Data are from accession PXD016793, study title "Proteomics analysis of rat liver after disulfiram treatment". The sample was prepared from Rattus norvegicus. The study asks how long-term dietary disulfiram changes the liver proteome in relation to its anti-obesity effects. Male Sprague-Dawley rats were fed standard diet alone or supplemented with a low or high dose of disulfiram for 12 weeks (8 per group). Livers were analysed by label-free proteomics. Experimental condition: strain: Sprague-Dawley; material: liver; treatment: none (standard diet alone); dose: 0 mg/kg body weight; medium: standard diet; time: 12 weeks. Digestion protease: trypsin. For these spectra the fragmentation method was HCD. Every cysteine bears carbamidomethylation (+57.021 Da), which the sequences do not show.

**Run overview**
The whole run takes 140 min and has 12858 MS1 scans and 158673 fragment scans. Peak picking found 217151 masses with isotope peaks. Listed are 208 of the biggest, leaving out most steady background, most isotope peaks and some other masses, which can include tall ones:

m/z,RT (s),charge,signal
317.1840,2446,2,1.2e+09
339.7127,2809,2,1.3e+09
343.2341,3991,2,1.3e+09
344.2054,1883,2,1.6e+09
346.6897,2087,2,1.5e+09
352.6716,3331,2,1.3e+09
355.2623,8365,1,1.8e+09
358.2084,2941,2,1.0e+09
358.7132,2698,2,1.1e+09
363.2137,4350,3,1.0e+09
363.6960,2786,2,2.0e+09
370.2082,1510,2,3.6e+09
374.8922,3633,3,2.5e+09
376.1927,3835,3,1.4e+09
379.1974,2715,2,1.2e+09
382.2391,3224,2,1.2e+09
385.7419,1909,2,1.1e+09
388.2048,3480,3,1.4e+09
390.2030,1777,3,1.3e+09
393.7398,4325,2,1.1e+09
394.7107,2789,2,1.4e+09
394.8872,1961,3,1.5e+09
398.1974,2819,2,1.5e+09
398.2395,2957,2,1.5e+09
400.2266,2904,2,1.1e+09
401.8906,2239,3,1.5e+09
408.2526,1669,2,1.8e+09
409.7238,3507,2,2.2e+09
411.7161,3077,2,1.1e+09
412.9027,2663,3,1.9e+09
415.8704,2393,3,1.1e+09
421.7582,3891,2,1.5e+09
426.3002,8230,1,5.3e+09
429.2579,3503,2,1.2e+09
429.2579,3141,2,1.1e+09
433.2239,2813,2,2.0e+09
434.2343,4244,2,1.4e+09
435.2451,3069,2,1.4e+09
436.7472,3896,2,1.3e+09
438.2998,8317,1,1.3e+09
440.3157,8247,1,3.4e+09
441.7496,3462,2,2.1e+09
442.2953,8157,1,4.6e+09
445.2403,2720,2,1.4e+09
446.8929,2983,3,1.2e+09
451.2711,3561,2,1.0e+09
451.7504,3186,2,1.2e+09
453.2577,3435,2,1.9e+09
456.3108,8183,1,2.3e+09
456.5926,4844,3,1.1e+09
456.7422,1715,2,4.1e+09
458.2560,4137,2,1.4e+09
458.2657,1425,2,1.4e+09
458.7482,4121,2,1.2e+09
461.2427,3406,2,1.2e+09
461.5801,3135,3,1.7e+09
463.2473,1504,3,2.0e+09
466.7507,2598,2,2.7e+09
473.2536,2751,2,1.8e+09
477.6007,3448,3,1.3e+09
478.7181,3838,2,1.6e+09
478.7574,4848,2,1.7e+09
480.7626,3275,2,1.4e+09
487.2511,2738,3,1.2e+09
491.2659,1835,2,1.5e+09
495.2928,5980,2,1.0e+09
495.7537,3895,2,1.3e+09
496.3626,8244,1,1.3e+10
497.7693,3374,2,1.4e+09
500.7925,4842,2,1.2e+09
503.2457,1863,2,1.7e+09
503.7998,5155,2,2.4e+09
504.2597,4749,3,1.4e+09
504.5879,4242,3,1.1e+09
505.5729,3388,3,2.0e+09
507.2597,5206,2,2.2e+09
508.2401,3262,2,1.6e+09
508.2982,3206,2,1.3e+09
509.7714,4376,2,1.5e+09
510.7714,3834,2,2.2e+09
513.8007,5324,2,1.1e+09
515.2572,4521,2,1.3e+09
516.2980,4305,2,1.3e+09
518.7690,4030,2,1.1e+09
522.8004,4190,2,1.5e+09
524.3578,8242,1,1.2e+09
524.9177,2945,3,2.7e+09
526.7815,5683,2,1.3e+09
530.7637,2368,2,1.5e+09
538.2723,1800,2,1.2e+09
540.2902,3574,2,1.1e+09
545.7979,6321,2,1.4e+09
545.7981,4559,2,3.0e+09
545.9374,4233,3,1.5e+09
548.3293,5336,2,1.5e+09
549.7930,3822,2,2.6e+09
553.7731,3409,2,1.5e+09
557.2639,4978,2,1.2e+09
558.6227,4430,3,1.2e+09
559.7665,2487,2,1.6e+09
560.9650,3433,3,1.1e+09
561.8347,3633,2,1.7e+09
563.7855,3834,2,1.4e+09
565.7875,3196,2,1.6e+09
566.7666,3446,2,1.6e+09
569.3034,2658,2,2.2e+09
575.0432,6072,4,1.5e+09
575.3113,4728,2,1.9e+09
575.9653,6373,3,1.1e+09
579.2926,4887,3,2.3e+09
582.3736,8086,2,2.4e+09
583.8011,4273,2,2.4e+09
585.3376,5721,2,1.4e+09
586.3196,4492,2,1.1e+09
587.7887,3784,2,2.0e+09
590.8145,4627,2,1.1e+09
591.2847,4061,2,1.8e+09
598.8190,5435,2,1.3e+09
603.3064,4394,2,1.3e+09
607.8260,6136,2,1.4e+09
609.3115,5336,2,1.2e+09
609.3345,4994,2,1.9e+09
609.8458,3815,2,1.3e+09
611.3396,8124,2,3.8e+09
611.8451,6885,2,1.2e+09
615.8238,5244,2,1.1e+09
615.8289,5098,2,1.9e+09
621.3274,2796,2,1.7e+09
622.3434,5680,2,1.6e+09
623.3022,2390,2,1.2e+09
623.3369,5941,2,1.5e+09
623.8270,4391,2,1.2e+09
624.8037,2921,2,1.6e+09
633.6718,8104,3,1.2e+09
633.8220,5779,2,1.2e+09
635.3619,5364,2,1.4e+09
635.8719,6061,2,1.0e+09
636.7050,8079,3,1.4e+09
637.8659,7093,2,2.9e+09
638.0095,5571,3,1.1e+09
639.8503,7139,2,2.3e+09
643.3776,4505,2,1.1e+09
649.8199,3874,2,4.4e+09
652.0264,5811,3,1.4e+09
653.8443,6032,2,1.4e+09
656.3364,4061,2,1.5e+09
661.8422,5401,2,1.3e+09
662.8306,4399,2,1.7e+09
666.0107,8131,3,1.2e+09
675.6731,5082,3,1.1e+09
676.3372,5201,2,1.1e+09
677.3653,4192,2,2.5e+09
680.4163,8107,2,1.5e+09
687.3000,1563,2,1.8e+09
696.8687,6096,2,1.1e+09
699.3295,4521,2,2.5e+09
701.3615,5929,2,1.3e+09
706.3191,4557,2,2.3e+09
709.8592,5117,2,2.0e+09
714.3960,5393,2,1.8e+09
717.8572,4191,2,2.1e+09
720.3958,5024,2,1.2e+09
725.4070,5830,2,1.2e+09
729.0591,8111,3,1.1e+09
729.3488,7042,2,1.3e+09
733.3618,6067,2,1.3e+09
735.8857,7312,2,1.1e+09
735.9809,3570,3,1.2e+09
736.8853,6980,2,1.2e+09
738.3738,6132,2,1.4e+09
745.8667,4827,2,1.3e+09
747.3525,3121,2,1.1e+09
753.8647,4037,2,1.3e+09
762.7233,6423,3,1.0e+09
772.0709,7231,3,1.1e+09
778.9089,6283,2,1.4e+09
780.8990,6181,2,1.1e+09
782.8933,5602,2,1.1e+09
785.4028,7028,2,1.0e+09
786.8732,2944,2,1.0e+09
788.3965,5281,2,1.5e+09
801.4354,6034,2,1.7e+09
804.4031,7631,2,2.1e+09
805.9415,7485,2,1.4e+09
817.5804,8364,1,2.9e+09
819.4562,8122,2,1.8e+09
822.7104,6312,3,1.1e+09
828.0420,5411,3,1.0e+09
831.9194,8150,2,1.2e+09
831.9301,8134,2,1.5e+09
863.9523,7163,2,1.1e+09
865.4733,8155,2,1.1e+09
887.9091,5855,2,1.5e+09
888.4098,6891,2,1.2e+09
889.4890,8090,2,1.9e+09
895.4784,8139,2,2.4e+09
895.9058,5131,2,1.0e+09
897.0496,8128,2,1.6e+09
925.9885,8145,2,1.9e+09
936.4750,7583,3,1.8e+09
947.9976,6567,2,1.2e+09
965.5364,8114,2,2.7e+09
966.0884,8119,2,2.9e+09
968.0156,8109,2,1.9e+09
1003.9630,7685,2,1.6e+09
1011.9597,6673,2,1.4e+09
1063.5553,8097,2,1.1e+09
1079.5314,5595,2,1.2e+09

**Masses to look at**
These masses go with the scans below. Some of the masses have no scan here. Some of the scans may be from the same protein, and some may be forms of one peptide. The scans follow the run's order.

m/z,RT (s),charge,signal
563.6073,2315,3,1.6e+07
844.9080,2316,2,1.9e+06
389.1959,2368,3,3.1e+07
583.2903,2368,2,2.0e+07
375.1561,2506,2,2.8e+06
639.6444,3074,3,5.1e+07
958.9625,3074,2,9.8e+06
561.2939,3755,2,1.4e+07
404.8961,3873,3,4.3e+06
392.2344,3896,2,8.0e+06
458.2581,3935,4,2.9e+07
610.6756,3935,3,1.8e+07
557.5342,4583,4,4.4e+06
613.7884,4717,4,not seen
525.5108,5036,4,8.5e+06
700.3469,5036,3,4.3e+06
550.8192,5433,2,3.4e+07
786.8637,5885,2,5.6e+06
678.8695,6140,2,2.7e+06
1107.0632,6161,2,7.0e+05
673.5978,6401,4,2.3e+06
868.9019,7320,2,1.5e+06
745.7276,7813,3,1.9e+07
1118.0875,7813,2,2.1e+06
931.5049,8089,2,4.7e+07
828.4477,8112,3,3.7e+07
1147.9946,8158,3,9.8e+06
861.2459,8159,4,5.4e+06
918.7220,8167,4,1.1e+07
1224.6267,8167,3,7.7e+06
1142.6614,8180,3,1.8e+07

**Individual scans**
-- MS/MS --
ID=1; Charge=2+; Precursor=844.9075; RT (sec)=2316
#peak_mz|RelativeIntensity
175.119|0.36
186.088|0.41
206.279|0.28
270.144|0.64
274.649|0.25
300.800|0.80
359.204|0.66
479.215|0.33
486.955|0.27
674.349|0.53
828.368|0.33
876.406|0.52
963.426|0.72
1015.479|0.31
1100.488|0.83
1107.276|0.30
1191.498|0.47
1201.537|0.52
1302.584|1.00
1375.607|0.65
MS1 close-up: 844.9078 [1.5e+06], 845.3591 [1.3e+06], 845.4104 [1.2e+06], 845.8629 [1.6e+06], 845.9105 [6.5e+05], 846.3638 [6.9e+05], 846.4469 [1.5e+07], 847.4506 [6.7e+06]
Fragment ions: y1 at 175.119, y3 at 359.204, y6 at 674.349, y8 at 876.406, y9 at 963.426, y10 at 1100.488, y11 at 1201.537, y12 at 1302.584, b10 at 1015.479, b3-H2O at 270.144
Proposed sequence: VSTVTTHSSDSEVPSR (confidence 99%)

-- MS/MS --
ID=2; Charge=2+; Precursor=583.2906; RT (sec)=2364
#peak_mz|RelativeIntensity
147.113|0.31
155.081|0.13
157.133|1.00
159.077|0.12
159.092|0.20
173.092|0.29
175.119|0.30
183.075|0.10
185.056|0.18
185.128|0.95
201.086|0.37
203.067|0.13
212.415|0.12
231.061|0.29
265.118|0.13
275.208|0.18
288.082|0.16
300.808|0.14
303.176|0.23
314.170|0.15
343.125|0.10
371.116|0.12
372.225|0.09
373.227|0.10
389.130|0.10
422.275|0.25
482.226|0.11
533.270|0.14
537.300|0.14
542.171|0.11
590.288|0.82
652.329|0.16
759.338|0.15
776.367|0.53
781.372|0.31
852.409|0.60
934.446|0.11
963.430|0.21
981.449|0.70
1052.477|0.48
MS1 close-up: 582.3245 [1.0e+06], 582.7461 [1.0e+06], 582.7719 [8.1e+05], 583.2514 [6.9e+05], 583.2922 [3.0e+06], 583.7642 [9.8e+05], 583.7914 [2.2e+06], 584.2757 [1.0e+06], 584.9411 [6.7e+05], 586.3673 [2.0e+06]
Fragment ions: y1 at 147.113, y2 at 275.208, y3 at 422.275, y4 at 537.300, y5 at 652.329, y6 at 781.372, y7 at 852.409, y8 at 981.449, y9 at 1052.477, b2 at 185.128, b3 at 314.170, y8-H2O at 963.430, y8-H2O²⁺ at 482.226, a2 at 157.133, AE-CO internal at 173.092, AE-H2O internal at 183.075, AE internal at 201.086
Proposed sequence: LAEAEDDFKK (confidence 99%)
Likely co-fragmented peptide: DDGTWGTEQR, 2+, precursor 582.75. Ions: y1 at 175.119, b2 at 231.061, b3 at 288.082, y2 at 303.176, b4 at 389.130, y4 at 533.270, y5 at 590.288, y6 at 776.367

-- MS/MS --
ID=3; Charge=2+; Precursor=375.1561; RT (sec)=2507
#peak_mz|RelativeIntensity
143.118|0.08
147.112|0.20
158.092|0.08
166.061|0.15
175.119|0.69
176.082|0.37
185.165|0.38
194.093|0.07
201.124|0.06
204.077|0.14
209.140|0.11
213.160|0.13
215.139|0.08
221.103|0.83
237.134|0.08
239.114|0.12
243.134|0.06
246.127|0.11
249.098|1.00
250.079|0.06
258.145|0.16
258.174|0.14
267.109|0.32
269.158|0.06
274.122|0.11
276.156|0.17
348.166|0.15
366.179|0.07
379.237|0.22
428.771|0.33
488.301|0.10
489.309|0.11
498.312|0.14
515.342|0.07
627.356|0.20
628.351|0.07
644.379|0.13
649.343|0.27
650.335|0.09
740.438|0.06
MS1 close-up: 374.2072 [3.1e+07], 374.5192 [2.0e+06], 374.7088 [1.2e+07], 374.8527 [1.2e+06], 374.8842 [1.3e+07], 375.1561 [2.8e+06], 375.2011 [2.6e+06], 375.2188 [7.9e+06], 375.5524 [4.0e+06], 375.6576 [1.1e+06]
Fragment ions: none
Proposed sequence: none found

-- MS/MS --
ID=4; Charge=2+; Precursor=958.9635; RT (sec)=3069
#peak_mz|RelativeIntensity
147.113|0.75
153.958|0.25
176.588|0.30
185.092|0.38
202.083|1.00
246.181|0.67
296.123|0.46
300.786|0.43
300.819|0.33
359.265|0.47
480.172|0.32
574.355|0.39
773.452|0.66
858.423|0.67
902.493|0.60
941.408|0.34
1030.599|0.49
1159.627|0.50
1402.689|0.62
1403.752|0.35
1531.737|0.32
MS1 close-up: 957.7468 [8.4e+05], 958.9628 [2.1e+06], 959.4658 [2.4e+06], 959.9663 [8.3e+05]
Fragment ions: y1 at 147.113, y2 at 246.181, y3 at 359.265, y5 at 574.355, y7 at 773.452, y8 at 902.493, y9 at 1030.599, y10 at 1159.627, y15²⁺ at 858.423, b2 at 202.083, PS internal at 185.092
Proposed sequence: SNPSENEEKEAQSQLVK (confidence 99%)

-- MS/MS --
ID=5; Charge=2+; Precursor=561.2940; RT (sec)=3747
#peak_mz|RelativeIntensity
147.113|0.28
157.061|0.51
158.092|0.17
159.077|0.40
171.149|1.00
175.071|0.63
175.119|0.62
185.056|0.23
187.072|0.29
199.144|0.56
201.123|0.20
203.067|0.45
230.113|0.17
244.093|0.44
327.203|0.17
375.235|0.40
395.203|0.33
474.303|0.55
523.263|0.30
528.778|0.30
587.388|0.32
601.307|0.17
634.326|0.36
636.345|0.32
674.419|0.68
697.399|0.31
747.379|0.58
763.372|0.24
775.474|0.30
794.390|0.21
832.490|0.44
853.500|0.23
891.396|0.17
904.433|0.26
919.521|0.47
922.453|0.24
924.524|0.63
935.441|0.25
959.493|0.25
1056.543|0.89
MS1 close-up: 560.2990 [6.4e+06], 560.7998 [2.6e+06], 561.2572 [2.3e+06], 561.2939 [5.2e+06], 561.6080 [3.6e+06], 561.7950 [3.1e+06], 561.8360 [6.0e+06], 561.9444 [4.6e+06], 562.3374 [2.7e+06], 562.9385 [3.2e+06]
Fragment ions: y1 at 175.119, y3 at 375.235, y4 at 474.303, y5 at 587.388, y6 at 674.419, y7 at 775.474, y8 at 832.490, y9 at 919.521, b2 at 203.067, y1-NH3 at 158.092, b2-H2O at 185.056, a2 at 175.071
Proposed sequence: DSSGTSLVTVR (confidence 99%)

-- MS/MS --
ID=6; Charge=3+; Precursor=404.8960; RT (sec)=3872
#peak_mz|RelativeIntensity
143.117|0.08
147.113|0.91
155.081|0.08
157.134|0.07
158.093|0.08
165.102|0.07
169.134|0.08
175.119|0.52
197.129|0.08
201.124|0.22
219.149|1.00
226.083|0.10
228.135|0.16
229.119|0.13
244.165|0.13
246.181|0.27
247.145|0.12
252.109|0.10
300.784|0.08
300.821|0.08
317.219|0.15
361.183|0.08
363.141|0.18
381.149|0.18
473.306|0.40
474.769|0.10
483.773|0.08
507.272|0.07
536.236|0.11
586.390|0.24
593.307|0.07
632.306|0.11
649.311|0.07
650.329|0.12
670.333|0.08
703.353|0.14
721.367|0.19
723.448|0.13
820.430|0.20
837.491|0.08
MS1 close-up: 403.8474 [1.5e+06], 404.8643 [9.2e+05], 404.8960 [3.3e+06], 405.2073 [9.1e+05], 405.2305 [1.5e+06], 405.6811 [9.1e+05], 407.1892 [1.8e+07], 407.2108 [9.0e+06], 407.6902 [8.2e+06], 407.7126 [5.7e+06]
Fragment ions: y1 at 147.113, y2 at 246.181, y3 at 317.219, y5 at 473.306, y6 at 586.390, y7 at 723.448, y8 at 837.491, y9²⁺ at 483.773, b2 at 247.145, y9-H2O²⁺ at 474.769, a2 at 219.149, VE-CO internal at 201.124, GVA internal at 228.135, VE internal at 229.119, NH internal at 252.109, ENH-H2O internal at 363.141, ENH internal at 381.149
Proposed sequence: FVENHLGVAVK (confidence 99%)

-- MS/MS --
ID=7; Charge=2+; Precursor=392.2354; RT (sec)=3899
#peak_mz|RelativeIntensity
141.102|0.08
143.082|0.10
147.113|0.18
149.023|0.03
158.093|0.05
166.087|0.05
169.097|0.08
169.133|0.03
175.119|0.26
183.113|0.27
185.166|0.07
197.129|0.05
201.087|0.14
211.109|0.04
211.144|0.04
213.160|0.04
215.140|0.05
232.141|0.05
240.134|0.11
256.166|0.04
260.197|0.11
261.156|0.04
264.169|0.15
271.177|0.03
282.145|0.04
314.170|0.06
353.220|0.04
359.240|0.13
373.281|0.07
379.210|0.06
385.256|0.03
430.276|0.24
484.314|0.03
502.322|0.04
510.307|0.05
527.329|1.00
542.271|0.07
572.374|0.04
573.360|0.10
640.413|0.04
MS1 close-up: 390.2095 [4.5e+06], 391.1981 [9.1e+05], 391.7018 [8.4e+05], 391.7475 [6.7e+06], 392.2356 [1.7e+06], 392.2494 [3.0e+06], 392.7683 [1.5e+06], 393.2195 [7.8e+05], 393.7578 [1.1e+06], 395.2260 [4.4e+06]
Fragment ions: y1 at 147.113, y2 at 260.197, y3 at 373.281, y4 at 502.322, y5 at 573.360, b2 at 211.109, b3 at 282.145, y4-H2O at 484.314, a2 at 183.113, AEI internal at 314.170
Proposed sequence: [-17.0265]-QVAEILK (confidence 99%)

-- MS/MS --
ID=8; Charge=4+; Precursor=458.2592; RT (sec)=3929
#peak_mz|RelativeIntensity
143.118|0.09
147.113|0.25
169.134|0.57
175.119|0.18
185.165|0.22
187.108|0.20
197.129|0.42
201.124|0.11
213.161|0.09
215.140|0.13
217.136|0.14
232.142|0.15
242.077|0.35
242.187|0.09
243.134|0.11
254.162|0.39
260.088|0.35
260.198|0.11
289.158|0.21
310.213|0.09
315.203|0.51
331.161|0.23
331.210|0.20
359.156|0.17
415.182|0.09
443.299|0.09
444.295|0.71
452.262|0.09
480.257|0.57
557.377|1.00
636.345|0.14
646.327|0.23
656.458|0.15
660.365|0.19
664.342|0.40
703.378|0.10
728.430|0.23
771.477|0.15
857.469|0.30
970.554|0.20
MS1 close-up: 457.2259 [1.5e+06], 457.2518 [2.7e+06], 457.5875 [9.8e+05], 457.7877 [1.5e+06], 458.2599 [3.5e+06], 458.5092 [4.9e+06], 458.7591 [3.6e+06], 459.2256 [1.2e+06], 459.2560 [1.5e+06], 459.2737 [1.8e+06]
Fragment ions: y1 at 147.113, y3 at 315.203, y4 at 443.299, y7 at 728.430, y8 at 857.469, y9 at 970.554, b2 at 254.162, b4 at 480.257, b5²⁺ at 289.158, b6 at 664.342, y2-NH3 at 201.124, b6-H2O at 646.327, a4 at 452.262, a6 at 636.345, PVI internal at 310.213, IEGD internal at 415.182
Proposed sequence: PRPEPSPVIEGDLKPAK (confidence 99%)

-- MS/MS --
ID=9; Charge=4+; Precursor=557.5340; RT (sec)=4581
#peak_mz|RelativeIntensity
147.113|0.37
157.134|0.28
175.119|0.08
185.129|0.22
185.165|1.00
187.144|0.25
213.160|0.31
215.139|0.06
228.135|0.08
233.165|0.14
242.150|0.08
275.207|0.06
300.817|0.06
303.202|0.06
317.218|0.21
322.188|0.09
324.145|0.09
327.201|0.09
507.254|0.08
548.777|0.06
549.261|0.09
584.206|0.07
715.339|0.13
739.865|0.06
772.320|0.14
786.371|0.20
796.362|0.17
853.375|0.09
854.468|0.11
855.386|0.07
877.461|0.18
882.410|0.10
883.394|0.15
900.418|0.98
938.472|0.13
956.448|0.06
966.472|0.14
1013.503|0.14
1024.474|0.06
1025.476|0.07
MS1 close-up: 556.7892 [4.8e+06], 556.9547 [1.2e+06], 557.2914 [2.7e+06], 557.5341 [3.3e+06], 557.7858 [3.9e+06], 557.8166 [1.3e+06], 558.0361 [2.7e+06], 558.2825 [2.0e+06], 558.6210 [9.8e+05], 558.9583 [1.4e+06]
Fragment ions: y1 at 147.113, y2 at 275.207, y7 at 877.461, y12²⁺ at 739.865, b2 at 185.129, y15-H2O²⁺ at 956.448, a2 at 157.134
Proposed sequence: LALQWHPDNFQSEEEKKK (confidence 90%)

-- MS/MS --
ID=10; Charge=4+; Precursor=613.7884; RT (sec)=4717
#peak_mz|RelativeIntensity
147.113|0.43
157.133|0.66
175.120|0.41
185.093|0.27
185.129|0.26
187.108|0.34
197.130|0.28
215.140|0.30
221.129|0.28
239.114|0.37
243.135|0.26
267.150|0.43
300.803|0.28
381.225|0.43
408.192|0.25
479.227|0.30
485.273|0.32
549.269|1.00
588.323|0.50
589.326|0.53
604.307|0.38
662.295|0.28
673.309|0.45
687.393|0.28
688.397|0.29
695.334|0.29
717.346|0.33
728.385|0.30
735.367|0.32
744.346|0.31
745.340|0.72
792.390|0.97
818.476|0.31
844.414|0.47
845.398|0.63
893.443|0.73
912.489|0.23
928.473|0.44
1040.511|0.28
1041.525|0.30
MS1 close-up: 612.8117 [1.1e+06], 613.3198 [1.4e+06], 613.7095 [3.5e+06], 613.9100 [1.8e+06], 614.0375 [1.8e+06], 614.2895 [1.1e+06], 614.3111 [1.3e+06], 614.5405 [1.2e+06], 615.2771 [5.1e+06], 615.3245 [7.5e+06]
Fragment ions: y1 at 147.113, y3 at 381.225, b5 at 662.295, b11²⁺ at 695.334, y12-NH3²⁺ at 717.346, a2 at 267.150
Proposed sequence: FFTHEPQDIHHFSPM[+15.9949]GFPHK (confidence 60%)

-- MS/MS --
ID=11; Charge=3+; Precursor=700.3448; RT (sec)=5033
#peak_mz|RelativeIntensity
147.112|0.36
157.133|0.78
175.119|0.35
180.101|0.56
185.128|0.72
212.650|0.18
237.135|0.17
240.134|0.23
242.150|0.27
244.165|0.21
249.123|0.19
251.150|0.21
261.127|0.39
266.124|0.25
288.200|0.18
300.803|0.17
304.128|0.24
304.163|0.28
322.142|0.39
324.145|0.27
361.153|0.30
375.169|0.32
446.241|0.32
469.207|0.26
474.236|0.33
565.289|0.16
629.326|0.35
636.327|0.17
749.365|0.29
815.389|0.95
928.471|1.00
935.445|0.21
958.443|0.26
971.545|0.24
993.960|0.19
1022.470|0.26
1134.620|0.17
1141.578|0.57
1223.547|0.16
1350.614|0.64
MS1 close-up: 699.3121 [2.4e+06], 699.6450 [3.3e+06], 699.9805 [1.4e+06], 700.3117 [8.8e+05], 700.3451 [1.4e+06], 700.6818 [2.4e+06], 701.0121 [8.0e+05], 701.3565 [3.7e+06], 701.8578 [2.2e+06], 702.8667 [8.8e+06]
Against scan 9, this peptide measures about 128.09 Da lighter. The peaks in common include scan 9's b2 and y1. Moved by the same mass: that scan's y7 to 749.365 (y6 here).
Fragment ions: y1 at 147.112, y6 at 749.365, y11 at 1350.614, b2 at 185.128, a2 at 157.133, LQWH internal at 565.289
Proposed sequence: LALQWHPDNFQSEEEKK (confidence 90%)

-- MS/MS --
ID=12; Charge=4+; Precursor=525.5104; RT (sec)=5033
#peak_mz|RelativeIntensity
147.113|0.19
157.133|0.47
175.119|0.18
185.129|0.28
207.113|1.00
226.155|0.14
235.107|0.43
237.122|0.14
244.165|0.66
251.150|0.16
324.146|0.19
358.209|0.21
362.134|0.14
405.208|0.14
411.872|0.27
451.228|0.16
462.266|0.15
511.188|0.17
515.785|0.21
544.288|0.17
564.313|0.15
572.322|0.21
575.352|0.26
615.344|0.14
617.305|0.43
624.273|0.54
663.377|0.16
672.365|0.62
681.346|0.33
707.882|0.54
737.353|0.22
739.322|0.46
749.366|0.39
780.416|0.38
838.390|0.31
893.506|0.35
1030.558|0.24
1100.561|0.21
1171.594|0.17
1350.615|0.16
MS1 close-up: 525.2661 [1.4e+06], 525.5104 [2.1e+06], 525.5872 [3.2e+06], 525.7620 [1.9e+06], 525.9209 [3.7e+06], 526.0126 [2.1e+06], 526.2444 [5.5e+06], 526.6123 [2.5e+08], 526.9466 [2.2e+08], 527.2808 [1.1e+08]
Same neutral mass as scan 11, at another charge and at about the same time. The peaks in common include scan 11's b2, y1, y6 and y11.
Fragment ions: y1 at 147.113, y6 at 749.366, y11 at 1350.615, b2 at 185.129, a2 at 157.133
Proposed sequence: LALQWHPDNFQSEEEKK (confidence 90%)

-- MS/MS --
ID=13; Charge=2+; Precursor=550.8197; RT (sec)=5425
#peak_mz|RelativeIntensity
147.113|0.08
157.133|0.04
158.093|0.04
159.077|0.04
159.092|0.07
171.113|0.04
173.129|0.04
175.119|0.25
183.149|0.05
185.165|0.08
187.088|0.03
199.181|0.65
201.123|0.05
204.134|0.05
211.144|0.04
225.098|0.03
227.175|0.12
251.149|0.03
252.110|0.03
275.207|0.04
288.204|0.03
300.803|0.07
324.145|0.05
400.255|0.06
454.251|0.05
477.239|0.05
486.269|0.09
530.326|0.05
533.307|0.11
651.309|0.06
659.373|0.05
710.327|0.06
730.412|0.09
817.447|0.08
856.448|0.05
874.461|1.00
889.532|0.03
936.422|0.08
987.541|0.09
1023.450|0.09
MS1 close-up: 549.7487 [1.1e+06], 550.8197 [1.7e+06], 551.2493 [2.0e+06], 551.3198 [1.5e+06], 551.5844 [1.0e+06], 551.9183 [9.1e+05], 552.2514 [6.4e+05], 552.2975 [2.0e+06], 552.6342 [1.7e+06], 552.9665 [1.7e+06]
Fragment ions: y1 at 175.119, y2 at 288.204, y4 at 530.326, y5 at 659.373, y6 at 730.412, y7 at 817.447, y8 at 874.461, y9 at 987.541, b2 at 227.175, y1-NH3 at 158.093, y8-H2O at 856.448, a2 at 199.181, SA internal at 159.077, IG internal at 171.113
Proposed sequence: LIGSAEELIR (confidence 99%)

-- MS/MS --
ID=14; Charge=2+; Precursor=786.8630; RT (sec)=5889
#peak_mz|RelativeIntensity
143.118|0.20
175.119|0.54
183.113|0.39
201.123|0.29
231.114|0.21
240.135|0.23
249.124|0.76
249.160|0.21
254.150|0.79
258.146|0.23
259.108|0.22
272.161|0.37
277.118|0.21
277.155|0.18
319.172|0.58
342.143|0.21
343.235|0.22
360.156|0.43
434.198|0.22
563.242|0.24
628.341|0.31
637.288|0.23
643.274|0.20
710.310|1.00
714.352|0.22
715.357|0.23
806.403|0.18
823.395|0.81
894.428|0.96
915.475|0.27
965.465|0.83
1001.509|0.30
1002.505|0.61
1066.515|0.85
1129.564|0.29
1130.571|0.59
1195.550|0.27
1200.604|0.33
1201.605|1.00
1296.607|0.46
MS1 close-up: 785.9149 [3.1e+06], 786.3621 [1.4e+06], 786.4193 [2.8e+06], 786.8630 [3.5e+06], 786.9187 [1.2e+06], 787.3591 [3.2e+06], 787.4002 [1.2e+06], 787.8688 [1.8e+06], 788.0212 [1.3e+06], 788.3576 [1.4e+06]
Fragment ions: y1 at 175.119, y3 at 319.172, y4 at 434.198, y5 at 563.242, y6 at 710.310, y7 at 823.395, y8 at 894.428, y9 at 965.465, y10 at 1066.515, y11 at 1195.550, y12 at 1296.607, b2 at 277.118, b2-H2O at 259.108, b3-H2O at 360.156, a2 at 249.124
Proposed sequence: EFTETAAIFEDGSR (confidence 99%)

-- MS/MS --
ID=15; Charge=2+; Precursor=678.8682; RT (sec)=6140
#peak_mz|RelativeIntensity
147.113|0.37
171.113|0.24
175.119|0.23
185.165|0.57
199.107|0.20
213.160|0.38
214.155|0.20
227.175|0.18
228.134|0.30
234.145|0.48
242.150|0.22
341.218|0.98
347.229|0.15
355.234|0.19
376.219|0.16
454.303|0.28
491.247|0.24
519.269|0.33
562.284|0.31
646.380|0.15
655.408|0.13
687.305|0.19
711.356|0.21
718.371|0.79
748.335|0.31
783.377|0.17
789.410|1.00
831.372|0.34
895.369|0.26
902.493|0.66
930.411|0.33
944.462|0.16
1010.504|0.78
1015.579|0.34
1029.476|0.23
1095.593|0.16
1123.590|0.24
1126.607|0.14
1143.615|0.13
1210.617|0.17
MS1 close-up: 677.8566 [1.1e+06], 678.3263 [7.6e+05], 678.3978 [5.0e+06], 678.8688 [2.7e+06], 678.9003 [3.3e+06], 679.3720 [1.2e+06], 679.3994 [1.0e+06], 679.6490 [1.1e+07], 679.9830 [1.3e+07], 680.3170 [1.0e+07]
Fragment ions: y1 at 147.113, y2 at 234.145, y3 at 347.229, y6 at 646.380, b6 at 711.356, b9 at 1010.504, b10 at 1123.590, b11 at 1210.617, a10 at 1095.593
Proposed sequence: GWVRPDLGELSK (confidence 75%)

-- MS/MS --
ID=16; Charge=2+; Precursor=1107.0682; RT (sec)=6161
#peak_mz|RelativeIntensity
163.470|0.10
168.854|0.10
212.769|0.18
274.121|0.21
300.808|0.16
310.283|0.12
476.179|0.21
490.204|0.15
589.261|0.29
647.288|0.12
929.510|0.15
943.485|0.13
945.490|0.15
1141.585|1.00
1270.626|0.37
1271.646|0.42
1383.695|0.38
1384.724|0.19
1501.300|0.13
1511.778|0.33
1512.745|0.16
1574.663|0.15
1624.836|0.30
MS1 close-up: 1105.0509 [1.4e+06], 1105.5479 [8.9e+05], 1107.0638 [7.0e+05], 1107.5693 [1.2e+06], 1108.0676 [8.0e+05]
Fragment ions: y8 at 929.510, y10 at 1141.585, y11 at 1270.626, y12 at 1383.695, y13 at 1511.778, y14 at 1624.836, b2 at 274.121, b5 at 589.261, b8 at 943.485, CSEV internal at 476.179
Proposed sequence: ICSEVLQLEPDNVNALKDR (confidence 90%)

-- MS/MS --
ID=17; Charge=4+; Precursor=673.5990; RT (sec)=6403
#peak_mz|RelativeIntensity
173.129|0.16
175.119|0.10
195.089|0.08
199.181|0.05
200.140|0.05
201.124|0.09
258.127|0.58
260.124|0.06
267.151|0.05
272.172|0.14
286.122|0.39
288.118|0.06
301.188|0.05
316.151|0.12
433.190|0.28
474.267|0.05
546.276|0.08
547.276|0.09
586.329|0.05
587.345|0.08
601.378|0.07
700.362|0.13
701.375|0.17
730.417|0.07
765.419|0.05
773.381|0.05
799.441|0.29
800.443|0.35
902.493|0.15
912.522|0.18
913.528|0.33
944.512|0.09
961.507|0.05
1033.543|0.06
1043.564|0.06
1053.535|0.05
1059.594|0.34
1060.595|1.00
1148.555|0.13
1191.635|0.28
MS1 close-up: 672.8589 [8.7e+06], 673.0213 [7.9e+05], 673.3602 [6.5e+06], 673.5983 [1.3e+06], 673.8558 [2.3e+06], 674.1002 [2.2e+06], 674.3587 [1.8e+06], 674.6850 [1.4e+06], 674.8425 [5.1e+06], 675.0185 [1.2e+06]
Fragment ions: y1 at 175.119, y5 at 601.378, y5²⁺ at 301.188, y6 at 730.417, y8 at 944.512, b5-H2O at 546.276, a2 at 200.140
Proposed sequence: NLAHQHQSMFPTLEIDVEGQLKR (confidence 60%)

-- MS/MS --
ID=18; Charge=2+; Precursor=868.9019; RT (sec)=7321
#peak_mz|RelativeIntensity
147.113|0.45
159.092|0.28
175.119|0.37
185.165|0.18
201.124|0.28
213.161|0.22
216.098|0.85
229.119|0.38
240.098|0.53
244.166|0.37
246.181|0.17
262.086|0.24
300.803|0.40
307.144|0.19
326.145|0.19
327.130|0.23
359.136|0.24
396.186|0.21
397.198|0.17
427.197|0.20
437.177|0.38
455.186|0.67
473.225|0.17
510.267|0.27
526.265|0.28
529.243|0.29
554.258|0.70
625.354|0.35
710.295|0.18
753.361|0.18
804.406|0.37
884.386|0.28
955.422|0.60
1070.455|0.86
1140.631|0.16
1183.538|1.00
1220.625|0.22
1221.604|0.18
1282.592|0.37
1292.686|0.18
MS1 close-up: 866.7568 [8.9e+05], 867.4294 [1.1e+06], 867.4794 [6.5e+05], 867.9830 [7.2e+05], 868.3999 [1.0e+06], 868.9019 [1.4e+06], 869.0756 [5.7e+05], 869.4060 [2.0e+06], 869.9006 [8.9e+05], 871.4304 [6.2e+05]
Fragment ions: y1 at 175.119, y4 at 510.267, y6 at 753.361, y7 at 884.386, y8 at 955.422, y9 at 1070.455, y10 at 1183.538, y11 at 1282.592, b2 at 240.098, b3 at 327.130, b4 at 455.186, b5 at 554.258, b4-H2O at 437.177, a5 at 526.265, VL-CO internal at 185.165, LD-CO internal at 201.124, VL internal at 213.161, QS internal at 216.098, LD internal at 229.119
Proposed sequence: [-17.0265]-QQSQVLDAMQDSFTR (confidence 99%)

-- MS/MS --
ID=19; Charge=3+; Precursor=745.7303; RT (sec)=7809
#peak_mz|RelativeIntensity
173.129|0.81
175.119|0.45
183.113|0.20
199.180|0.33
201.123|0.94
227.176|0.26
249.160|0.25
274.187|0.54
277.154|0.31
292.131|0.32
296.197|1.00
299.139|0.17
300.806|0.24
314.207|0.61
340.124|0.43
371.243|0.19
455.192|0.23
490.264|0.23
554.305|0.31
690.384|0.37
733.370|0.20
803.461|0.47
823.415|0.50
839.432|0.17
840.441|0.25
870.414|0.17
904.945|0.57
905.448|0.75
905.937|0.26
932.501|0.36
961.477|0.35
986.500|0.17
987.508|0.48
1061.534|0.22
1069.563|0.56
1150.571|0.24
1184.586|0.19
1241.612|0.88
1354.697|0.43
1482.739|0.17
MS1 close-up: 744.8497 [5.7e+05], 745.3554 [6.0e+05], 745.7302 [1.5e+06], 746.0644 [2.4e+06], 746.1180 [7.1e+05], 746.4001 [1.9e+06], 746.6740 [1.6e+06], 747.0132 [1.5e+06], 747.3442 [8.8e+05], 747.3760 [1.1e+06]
Fragment ions: y1 at 175.119, y2 at 274.187, y4 at 490.264, y6 at 690.384, y7 at 803.461, y8 at 932.501, y9 at 1069.563, y10 at 1184.586, y11 at 1241.612, y12 at 1354.697, y13 at 1482.739, y14²⁺ at 823.415, y15²⁺ at 904.945, y16²⁺ at 961.477, y18²⁺ at 1061.534, b2 at 201.123, b3 at 314.207, y13-NH3²⁺ at 733.370, b2-H2O at 183.113, b3-H2O at 296.197, a2 at 173.129, IL-CO internal at 199.180, IL internal at 227.176, LY-CO internal at 249.160, LY internal at 277.154, YQ internal at 292.131, YYQ internal at 455.192, y15²⁺ iso1 at 905.448
Proposed sequence: ISILYYQLGDHELSLSEVR (confidence 99%)

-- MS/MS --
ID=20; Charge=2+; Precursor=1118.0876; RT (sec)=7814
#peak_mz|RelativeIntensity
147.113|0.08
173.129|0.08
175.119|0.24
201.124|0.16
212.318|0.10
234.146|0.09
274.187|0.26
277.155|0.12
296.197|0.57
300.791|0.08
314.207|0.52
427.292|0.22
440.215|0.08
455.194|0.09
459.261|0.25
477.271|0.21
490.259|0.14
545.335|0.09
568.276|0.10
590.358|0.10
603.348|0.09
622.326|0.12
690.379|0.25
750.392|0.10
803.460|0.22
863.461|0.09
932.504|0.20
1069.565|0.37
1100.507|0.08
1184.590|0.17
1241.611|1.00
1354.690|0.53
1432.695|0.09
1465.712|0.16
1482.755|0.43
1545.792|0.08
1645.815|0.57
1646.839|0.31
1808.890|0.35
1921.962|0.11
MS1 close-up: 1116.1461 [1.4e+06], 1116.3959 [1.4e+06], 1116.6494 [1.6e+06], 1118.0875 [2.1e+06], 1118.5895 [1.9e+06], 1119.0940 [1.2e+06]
The same neutral mass as scan 19, at another charge and at about the same time. The peaks in common include scan 19's y6, y7, y8, y9, y10, y11, y12 and y13.
Fragment ions: y1 at 175.119, y2 at 274.187, y4 at 490.259, y5 at 603.348, y6 at 690.379, y7 at 803.460, y8 at 932.504, y9 at 1069.565, y10 at 1184.590, y11 at 1241.611, y12 at 1354.690, y13 at 1482.755, y14 at 1645.815, y15 at 1808.890, y16 at 1921.962, b2 at 201.124, b3 at 314.207, b4 at 427.292, b5 at 590.358, b13 at 1545.792, b3-H2O at 296.197, b7-H2O at 863.461, a2 at 173.129, LY internal at 277.155, LYY internal at 440.215, YYQ internal at 455.194, SILY internal at 477.271, LYYQ internal at 568.276
Proposed sequence: ISILYYQLGDHELSLSEVR (confidence 99%)

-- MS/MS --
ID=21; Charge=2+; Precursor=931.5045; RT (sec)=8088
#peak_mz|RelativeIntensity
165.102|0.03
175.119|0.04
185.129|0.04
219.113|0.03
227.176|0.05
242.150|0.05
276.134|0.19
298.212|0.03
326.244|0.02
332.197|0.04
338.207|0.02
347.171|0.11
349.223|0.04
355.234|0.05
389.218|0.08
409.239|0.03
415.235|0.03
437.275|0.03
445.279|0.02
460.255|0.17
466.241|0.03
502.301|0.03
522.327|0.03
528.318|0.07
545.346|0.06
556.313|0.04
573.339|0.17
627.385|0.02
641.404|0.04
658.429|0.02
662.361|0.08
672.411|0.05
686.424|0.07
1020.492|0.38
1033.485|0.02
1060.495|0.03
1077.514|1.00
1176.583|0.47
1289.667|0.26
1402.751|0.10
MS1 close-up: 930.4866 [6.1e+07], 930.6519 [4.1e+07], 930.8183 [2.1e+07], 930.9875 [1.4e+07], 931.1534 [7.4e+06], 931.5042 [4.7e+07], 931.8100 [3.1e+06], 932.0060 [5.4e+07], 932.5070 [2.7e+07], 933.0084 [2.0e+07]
Fragment ions: y1 at 175.119, y3 at 466.241, y5 at 662.361, y8 at 1020.492, y9 at 1077.514, y10 at 1176.583, y11 at 1289.667, y12 at 1402.751, b2 at 185.129, b3 at 332.197, b4 at 460.255, b5 at 573.339, b6 at 686.424, y9-NH3 at 1060.495, b5-NH3 at 556.313, a5 at 545.346, a6 at 658.429, AF internal at 219.113, LL internal at 227.176, QL internal at 242.150, FQ internal at 276.134, LLV internal at 326.244, AFQ internal at 347.171, QLL internal at 355.234, FQL internal at 389.218, FQLL internal at 502.301
Proposed sequence: LAFQLLVGPCTPVQYR (confidence 99%)

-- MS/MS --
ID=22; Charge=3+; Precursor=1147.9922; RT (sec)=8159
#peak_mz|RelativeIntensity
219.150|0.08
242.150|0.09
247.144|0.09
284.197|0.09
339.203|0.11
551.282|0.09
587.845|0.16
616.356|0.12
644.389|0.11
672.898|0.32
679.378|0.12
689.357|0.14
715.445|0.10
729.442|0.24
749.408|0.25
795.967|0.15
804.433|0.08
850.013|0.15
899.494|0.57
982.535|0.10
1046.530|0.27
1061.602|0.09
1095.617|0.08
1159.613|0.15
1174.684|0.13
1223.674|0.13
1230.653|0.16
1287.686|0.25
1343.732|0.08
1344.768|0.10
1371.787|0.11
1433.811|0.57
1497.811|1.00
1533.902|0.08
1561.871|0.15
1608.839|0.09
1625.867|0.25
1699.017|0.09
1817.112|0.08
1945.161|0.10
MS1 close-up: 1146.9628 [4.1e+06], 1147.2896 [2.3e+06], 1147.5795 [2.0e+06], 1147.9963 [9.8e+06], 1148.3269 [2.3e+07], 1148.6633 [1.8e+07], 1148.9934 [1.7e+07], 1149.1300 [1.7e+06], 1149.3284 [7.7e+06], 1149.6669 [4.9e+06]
Fragment ions: y6 at 689.357, y8 at 899.494, y9 at 1046.530, y10 at 1159.613, y11 at 1230.653, y14 at 1497.811, y14²⁺ at 749.408, y15 at 1625.867, b2 at 247.144, b14 at 1533.902, b15²⁺ at 795.967, b18 at 1945.161, y9-CH4SO at 982.535, y10-CH4SO at 1095.617, y12-CH4SO at 1223.674, y14-CH4SO at 1433.811, y15-CH4SO at 1561.871, y15-NH3 at 1608.839, y15-H2O²⁺ at 804.433, a2 at 219.150, IQ internal at 242.150, IIG internal at 284.197, IQP internal at 339.203, PPNLE internal at 551.282, PPNLEK internal at 679.378
Proposed sequence: VFPPNLEKPTLAIIGLIQPLGAIM[+15.9949]PISELQGR (confidence 90%)

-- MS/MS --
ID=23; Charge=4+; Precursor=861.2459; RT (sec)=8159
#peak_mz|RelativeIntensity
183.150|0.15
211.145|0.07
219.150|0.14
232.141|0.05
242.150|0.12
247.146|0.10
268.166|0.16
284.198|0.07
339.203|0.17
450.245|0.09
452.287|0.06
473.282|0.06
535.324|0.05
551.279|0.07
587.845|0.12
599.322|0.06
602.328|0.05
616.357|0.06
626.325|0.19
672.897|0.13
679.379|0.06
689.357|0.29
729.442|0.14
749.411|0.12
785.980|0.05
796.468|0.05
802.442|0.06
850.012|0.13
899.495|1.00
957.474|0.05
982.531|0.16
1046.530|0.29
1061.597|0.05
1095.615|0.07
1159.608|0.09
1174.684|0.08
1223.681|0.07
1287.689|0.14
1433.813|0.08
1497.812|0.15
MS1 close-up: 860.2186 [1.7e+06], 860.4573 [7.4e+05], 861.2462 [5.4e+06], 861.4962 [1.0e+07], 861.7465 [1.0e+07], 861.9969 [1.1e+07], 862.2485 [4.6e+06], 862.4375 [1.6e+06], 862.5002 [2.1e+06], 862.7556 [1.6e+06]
The same neutral mass as scan 22, in a different charge state and at about the same time. Shared peaks include scan 22's b2, y6, y8, y9, y10, y14 and y14²⁺.
Fragment ions: y2 at 232.141, y4 at 473.282, y5 at 602.328, y6 at 689.357, y7 at 802.442, y8 at 899.495, y8²⁺ at 450.245, y9 at 1046.530, y10 at 1159.608, y14 at 1497.812, y14²⁺ at 749.411, b2 at 247.146, y9-CH4SO at 982.531, y10-CH4SO at 1095.615, y12-CH4SO at 1223.681, y14-CH4SO at 1433.813, a2 at 219.150, PL-CO internal at 183.150, PL internal at 211.145, IQ internal at 242.150, PLG internal at 268.166, IIG internal at 284.198, IQP internal at 339.203, LIQP internal at 452.287, PPNLE internal at 551.279, PLGAIM[+15.9949] internal at 599.322, PPNLEK internal at 679.379
Proposed sequence: VFPPNLEKPTLAIIGLIQPLGAIM[+15.9949]PISELQGR (confidence 90%)

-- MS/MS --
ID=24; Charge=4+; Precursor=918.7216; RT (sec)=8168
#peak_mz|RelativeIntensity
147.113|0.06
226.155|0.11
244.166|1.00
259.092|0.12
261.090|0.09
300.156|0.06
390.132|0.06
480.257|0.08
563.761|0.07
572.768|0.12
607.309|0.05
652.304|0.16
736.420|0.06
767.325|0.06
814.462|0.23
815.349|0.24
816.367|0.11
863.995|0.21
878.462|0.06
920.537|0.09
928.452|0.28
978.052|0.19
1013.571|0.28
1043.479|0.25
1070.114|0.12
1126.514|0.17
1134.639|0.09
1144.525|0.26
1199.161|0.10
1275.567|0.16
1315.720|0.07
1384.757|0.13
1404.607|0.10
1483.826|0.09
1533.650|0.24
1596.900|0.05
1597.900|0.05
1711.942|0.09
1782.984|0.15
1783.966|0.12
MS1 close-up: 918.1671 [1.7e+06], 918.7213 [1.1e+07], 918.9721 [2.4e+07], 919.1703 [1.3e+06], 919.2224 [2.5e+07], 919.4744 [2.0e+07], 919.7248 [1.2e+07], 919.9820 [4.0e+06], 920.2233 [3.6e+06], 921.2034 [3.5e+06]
Fragment ions: y1 at 147.113, y2 at 244.166, y5 at 607.309, y8 at 878.462, y12 at 1315.720, y13²⁺ at 736.420, y15²⁺ at 814.462, y16²⁺ at 863.995, y17²⁺ at 920.537, y18²⁺ at 978.052, y19²⁺ at 1013.571, y20²⁺ at 1070.114, y21²⁺ at 1134.639, y22²⁺ at 1199.161, b4 at 480.257, b6 at 652.304, b8 at 928.452, b9 at 1043.479, b10 at 1144.525, b10²⁺ at 572.768, b11 at 1275.567, b12 at 1404.607, b13 at 1533.650, b13²⁺ at 767.325, y2-H2O at 226.155, b10-H2O at 1126.514, b10-H2O²⁺ at 563.761, EE internal at 259.092, ME internal at 261.090, IAD internal at 300.156, MEE internal at 390.132
Proposed sequence: HTIQGDYIDTMEEIADLVGVRPNLLSLAFTDPK (confidence 99%)

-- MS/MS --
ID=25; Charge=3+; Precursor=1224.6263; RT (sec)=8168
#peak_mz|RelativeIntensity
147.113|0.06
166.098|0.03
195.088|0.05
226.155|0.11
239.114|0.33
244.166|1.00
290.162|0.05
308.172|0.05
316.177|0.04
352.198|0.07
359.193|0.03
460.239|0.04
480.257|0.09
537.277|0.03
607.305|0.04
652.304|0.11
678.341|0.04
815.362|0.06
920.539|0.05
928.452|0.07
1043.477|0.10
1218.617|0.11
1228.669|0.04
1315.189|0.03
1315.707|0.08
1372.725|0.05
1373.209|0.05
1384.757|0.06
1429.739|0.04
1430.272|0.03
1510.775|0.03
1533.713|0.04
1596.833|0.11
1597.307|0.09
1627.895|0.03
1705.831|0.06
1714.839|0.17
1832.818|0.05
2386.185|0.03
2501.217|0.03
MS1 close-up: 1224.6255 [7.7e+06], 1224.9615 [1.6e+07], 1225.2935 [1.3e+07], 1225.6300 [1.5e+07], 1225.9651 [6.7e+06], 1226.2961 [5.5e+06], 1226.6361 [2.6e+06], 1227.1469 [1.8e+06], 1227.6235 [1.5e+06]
Same neutral mass as scan 24, in a different charge state and at about the same time. Recurring here: scan 24's b6, b8, b9, y1, y2, y5, y12 and y17²⁺.
Fragment ions: y1 at 147.113, y2 at 244.166, y3 at 359.193, y4 at 460.239, y5 at 607.305, y6 at 678.341, y12 at 1315.707, y15 at 1627.895, y17²⁺ at 920.539, y24²⁺ at 1315.189, y25²⁺ at 1372.725, y27²⁺ at 1510.775, y29²⁺ at 1596.833, b2 at 239.114, b3 at 352.198, b4 at 480.257, b5 at 537.277, b6 at 652.304, b7 at 815.362, b8 at 928.452, b9 at 1043.477, b16 at 1832.818, b31²⁺ at 1714.839, y2-H2O at 226.155, b31-H2O²⁺ at 1705.831, precursor-H2O³⁺ at 1218.617
Proposed sequence: HTIQGDYIDTMEEIADLVGVRPNLLSLAFTDPK (confidence 99%)

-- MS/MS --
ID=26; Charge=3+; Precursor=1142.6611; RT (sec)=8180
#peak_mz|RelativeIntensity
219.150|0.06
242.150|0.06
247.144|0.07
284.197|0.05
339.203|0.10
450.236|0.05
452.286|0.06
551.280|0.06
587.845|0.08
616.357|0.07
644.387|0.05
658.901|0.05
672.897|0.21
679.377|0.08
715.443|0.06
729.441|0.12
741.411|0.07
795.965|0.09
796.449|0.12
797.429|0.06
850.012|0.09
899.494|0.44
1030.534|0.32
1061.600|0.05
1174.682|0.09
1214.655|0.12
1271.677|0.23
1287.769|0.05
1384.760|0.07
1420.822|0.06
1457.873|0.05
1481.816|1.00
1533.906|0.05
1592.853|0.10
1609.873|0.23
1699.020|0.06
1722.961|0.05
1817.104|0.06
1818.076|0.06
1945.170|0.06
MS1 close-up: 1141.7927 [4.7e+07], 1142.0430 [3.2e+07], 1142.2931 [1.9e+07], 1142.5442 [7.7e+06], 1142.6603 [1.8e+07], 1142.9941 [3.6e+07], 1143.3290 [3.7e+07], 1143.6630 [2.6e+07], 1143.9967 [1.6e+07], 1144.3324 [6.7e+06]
Against scan 23, the neutral mass is about 15.99 Da lighter. The peaks in common include that scan's b2 and y8. Moved by the same mass, divided by the ion's charge: scan 23's y9 to 1030.534, y14 to 1481.816, y14²⁺ to 741.411.
Fragment ions: y8 at 899.494, y9 at 1030.534, y11 at 1214.655, y12 at 1271.677, y13 at 1384.760, y14 at 1481.816, y14²⁺ at 741.411, y15 at 1609.873, y16 at 1722.961, b2 at 247.144, b13 at 1420.822, b14 at 1533.906, b15²⁺ at 795.965, b17 at 1817.104, y15-NH3 at 1592.853, a2 at 219.150, IQ internal at 242.150, IIG internal at 284.197, IQP internal at 339.203, LIQP internal at 452.286, PPNLE internal at 551.280, PPNLEK internal at 679.377
Proposed sequence: VFPPNLEKPTLAIIGLIQPLGAIMPISELQGR (confidence 90%)

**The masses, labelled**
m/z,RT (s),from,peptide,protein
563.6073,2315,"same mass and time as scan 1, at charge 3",VSTVTTHSSDSEVPSR,Clu
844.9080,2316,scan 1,VSTVTTHSSDSEVPSR,Clu
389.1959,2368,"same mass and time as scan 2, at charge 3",LAEAEDDFKK,Dnajc3
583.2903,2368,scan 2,LAEAEDDFKK,Dnajc3
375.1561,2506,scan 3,unknown,-
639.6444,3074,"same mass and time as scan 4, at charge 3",SNPSENEEKEAQSQLVK,Dnajc3
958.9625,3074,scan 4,SNPSENEEKEAQSQLVK,Dnajc3
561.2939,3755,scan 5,DSSGTSLVTVR,Fmo5
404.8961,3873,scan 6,FVENHLGVAVK,Adss1
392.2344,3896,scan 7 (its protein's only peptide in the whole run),[-17.0265]-QVAEILK,Kcnh5 (rests on one peptide)
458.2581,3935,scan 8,PRPEPSPVIEGDLKPAK,Ndufa8
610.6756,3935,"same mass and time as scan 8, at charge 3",PRPEPSPVIEGDLKPAK,Ndufa8
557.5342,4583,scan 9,LALQWHPDNFQSEEEKKK,Dnajc3
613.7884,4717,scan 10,FFTHEPQDIHHFSPM[+15.9949]GFPHK (uncertain),"Clu, if the peptide is right"
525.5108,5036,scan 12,LALQWHPDNFQSEEEKK,Dnajc3
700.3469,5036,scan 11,LALQWHPDNFQSEEEKK,Dnajc3
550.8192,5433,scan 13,LIGSAEELIR,Dnajc3
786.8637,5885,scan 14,EFTETAAIFEDGSR,Fmo5
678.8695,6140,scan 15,GWVRPDLGELSK (uncertain),"Ndufa8, if the peptide is right"
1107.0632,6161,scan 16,ICSEVLQLEPDNVNALKDR,Dnajc3
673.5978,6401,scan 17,NLAHQHQSMFPTLEIDVEGQLKR (uncertain),"Adss1, if the peptide is right"
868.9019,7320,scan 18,[-17.0265]-QQSQVLDAMQDSFTR,Clu
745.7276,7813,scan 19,ISILYYQLGDHELSLSEVR,Dnajc3
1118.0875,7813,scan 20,ISILYYQLGDHELSLSEVR,Dnajc3
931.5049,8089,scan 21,LAFQLLVGPCTPVQYR,Fmo5
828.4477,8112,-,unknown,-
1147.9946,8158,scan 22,VFPPNLEKPTLAIIGLIQPLGAIM[+15.9949]PISELQGR,Fmo5
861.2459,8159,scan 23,VFPPNLEKPTLAIIGLIQPLGAIM[+15.9949]PISELQGR,Fmo5
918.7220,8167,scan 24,HTIQGDYIDTMEEIADLVGVRPNLLSLAFTDPK,Fmo5
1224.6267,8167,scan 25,HTIQGDYIDTMEEIADLVGVRPNLLSLAFTDPK,Fmo5
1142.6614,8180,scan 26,VFPPNLEKPTLAIIGLIQPLGAIMPISELQGR,Fmo5

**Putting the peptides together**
- Scans 1 and 18: 2 peptides of Clusterin (Clu, P05371). These scans cover residues 167-181 and 384-399 of its 447 residues. Scan 10 may belong here too.
- Scans 2, 4, 9, 11, 12, 13, 16, 19 and 20: 7 peptides of DnaJ homolog subfamily C member 3 (Dnajc3, Q9R0T3). These scans cover residues 121-130, 134-150, 228-246, 271-280, 328-346 and 417-434 of its 504 residues.
- Scans 5, 14, 21, 22, 23, 24, 25 and 26: 5 peptides of Flavin-containing monooxygenase 5 (Fmo5, Q8K4C0). These scans cover residues 306-319, 356-387, 426-474 and 507-517 of its 533 residues.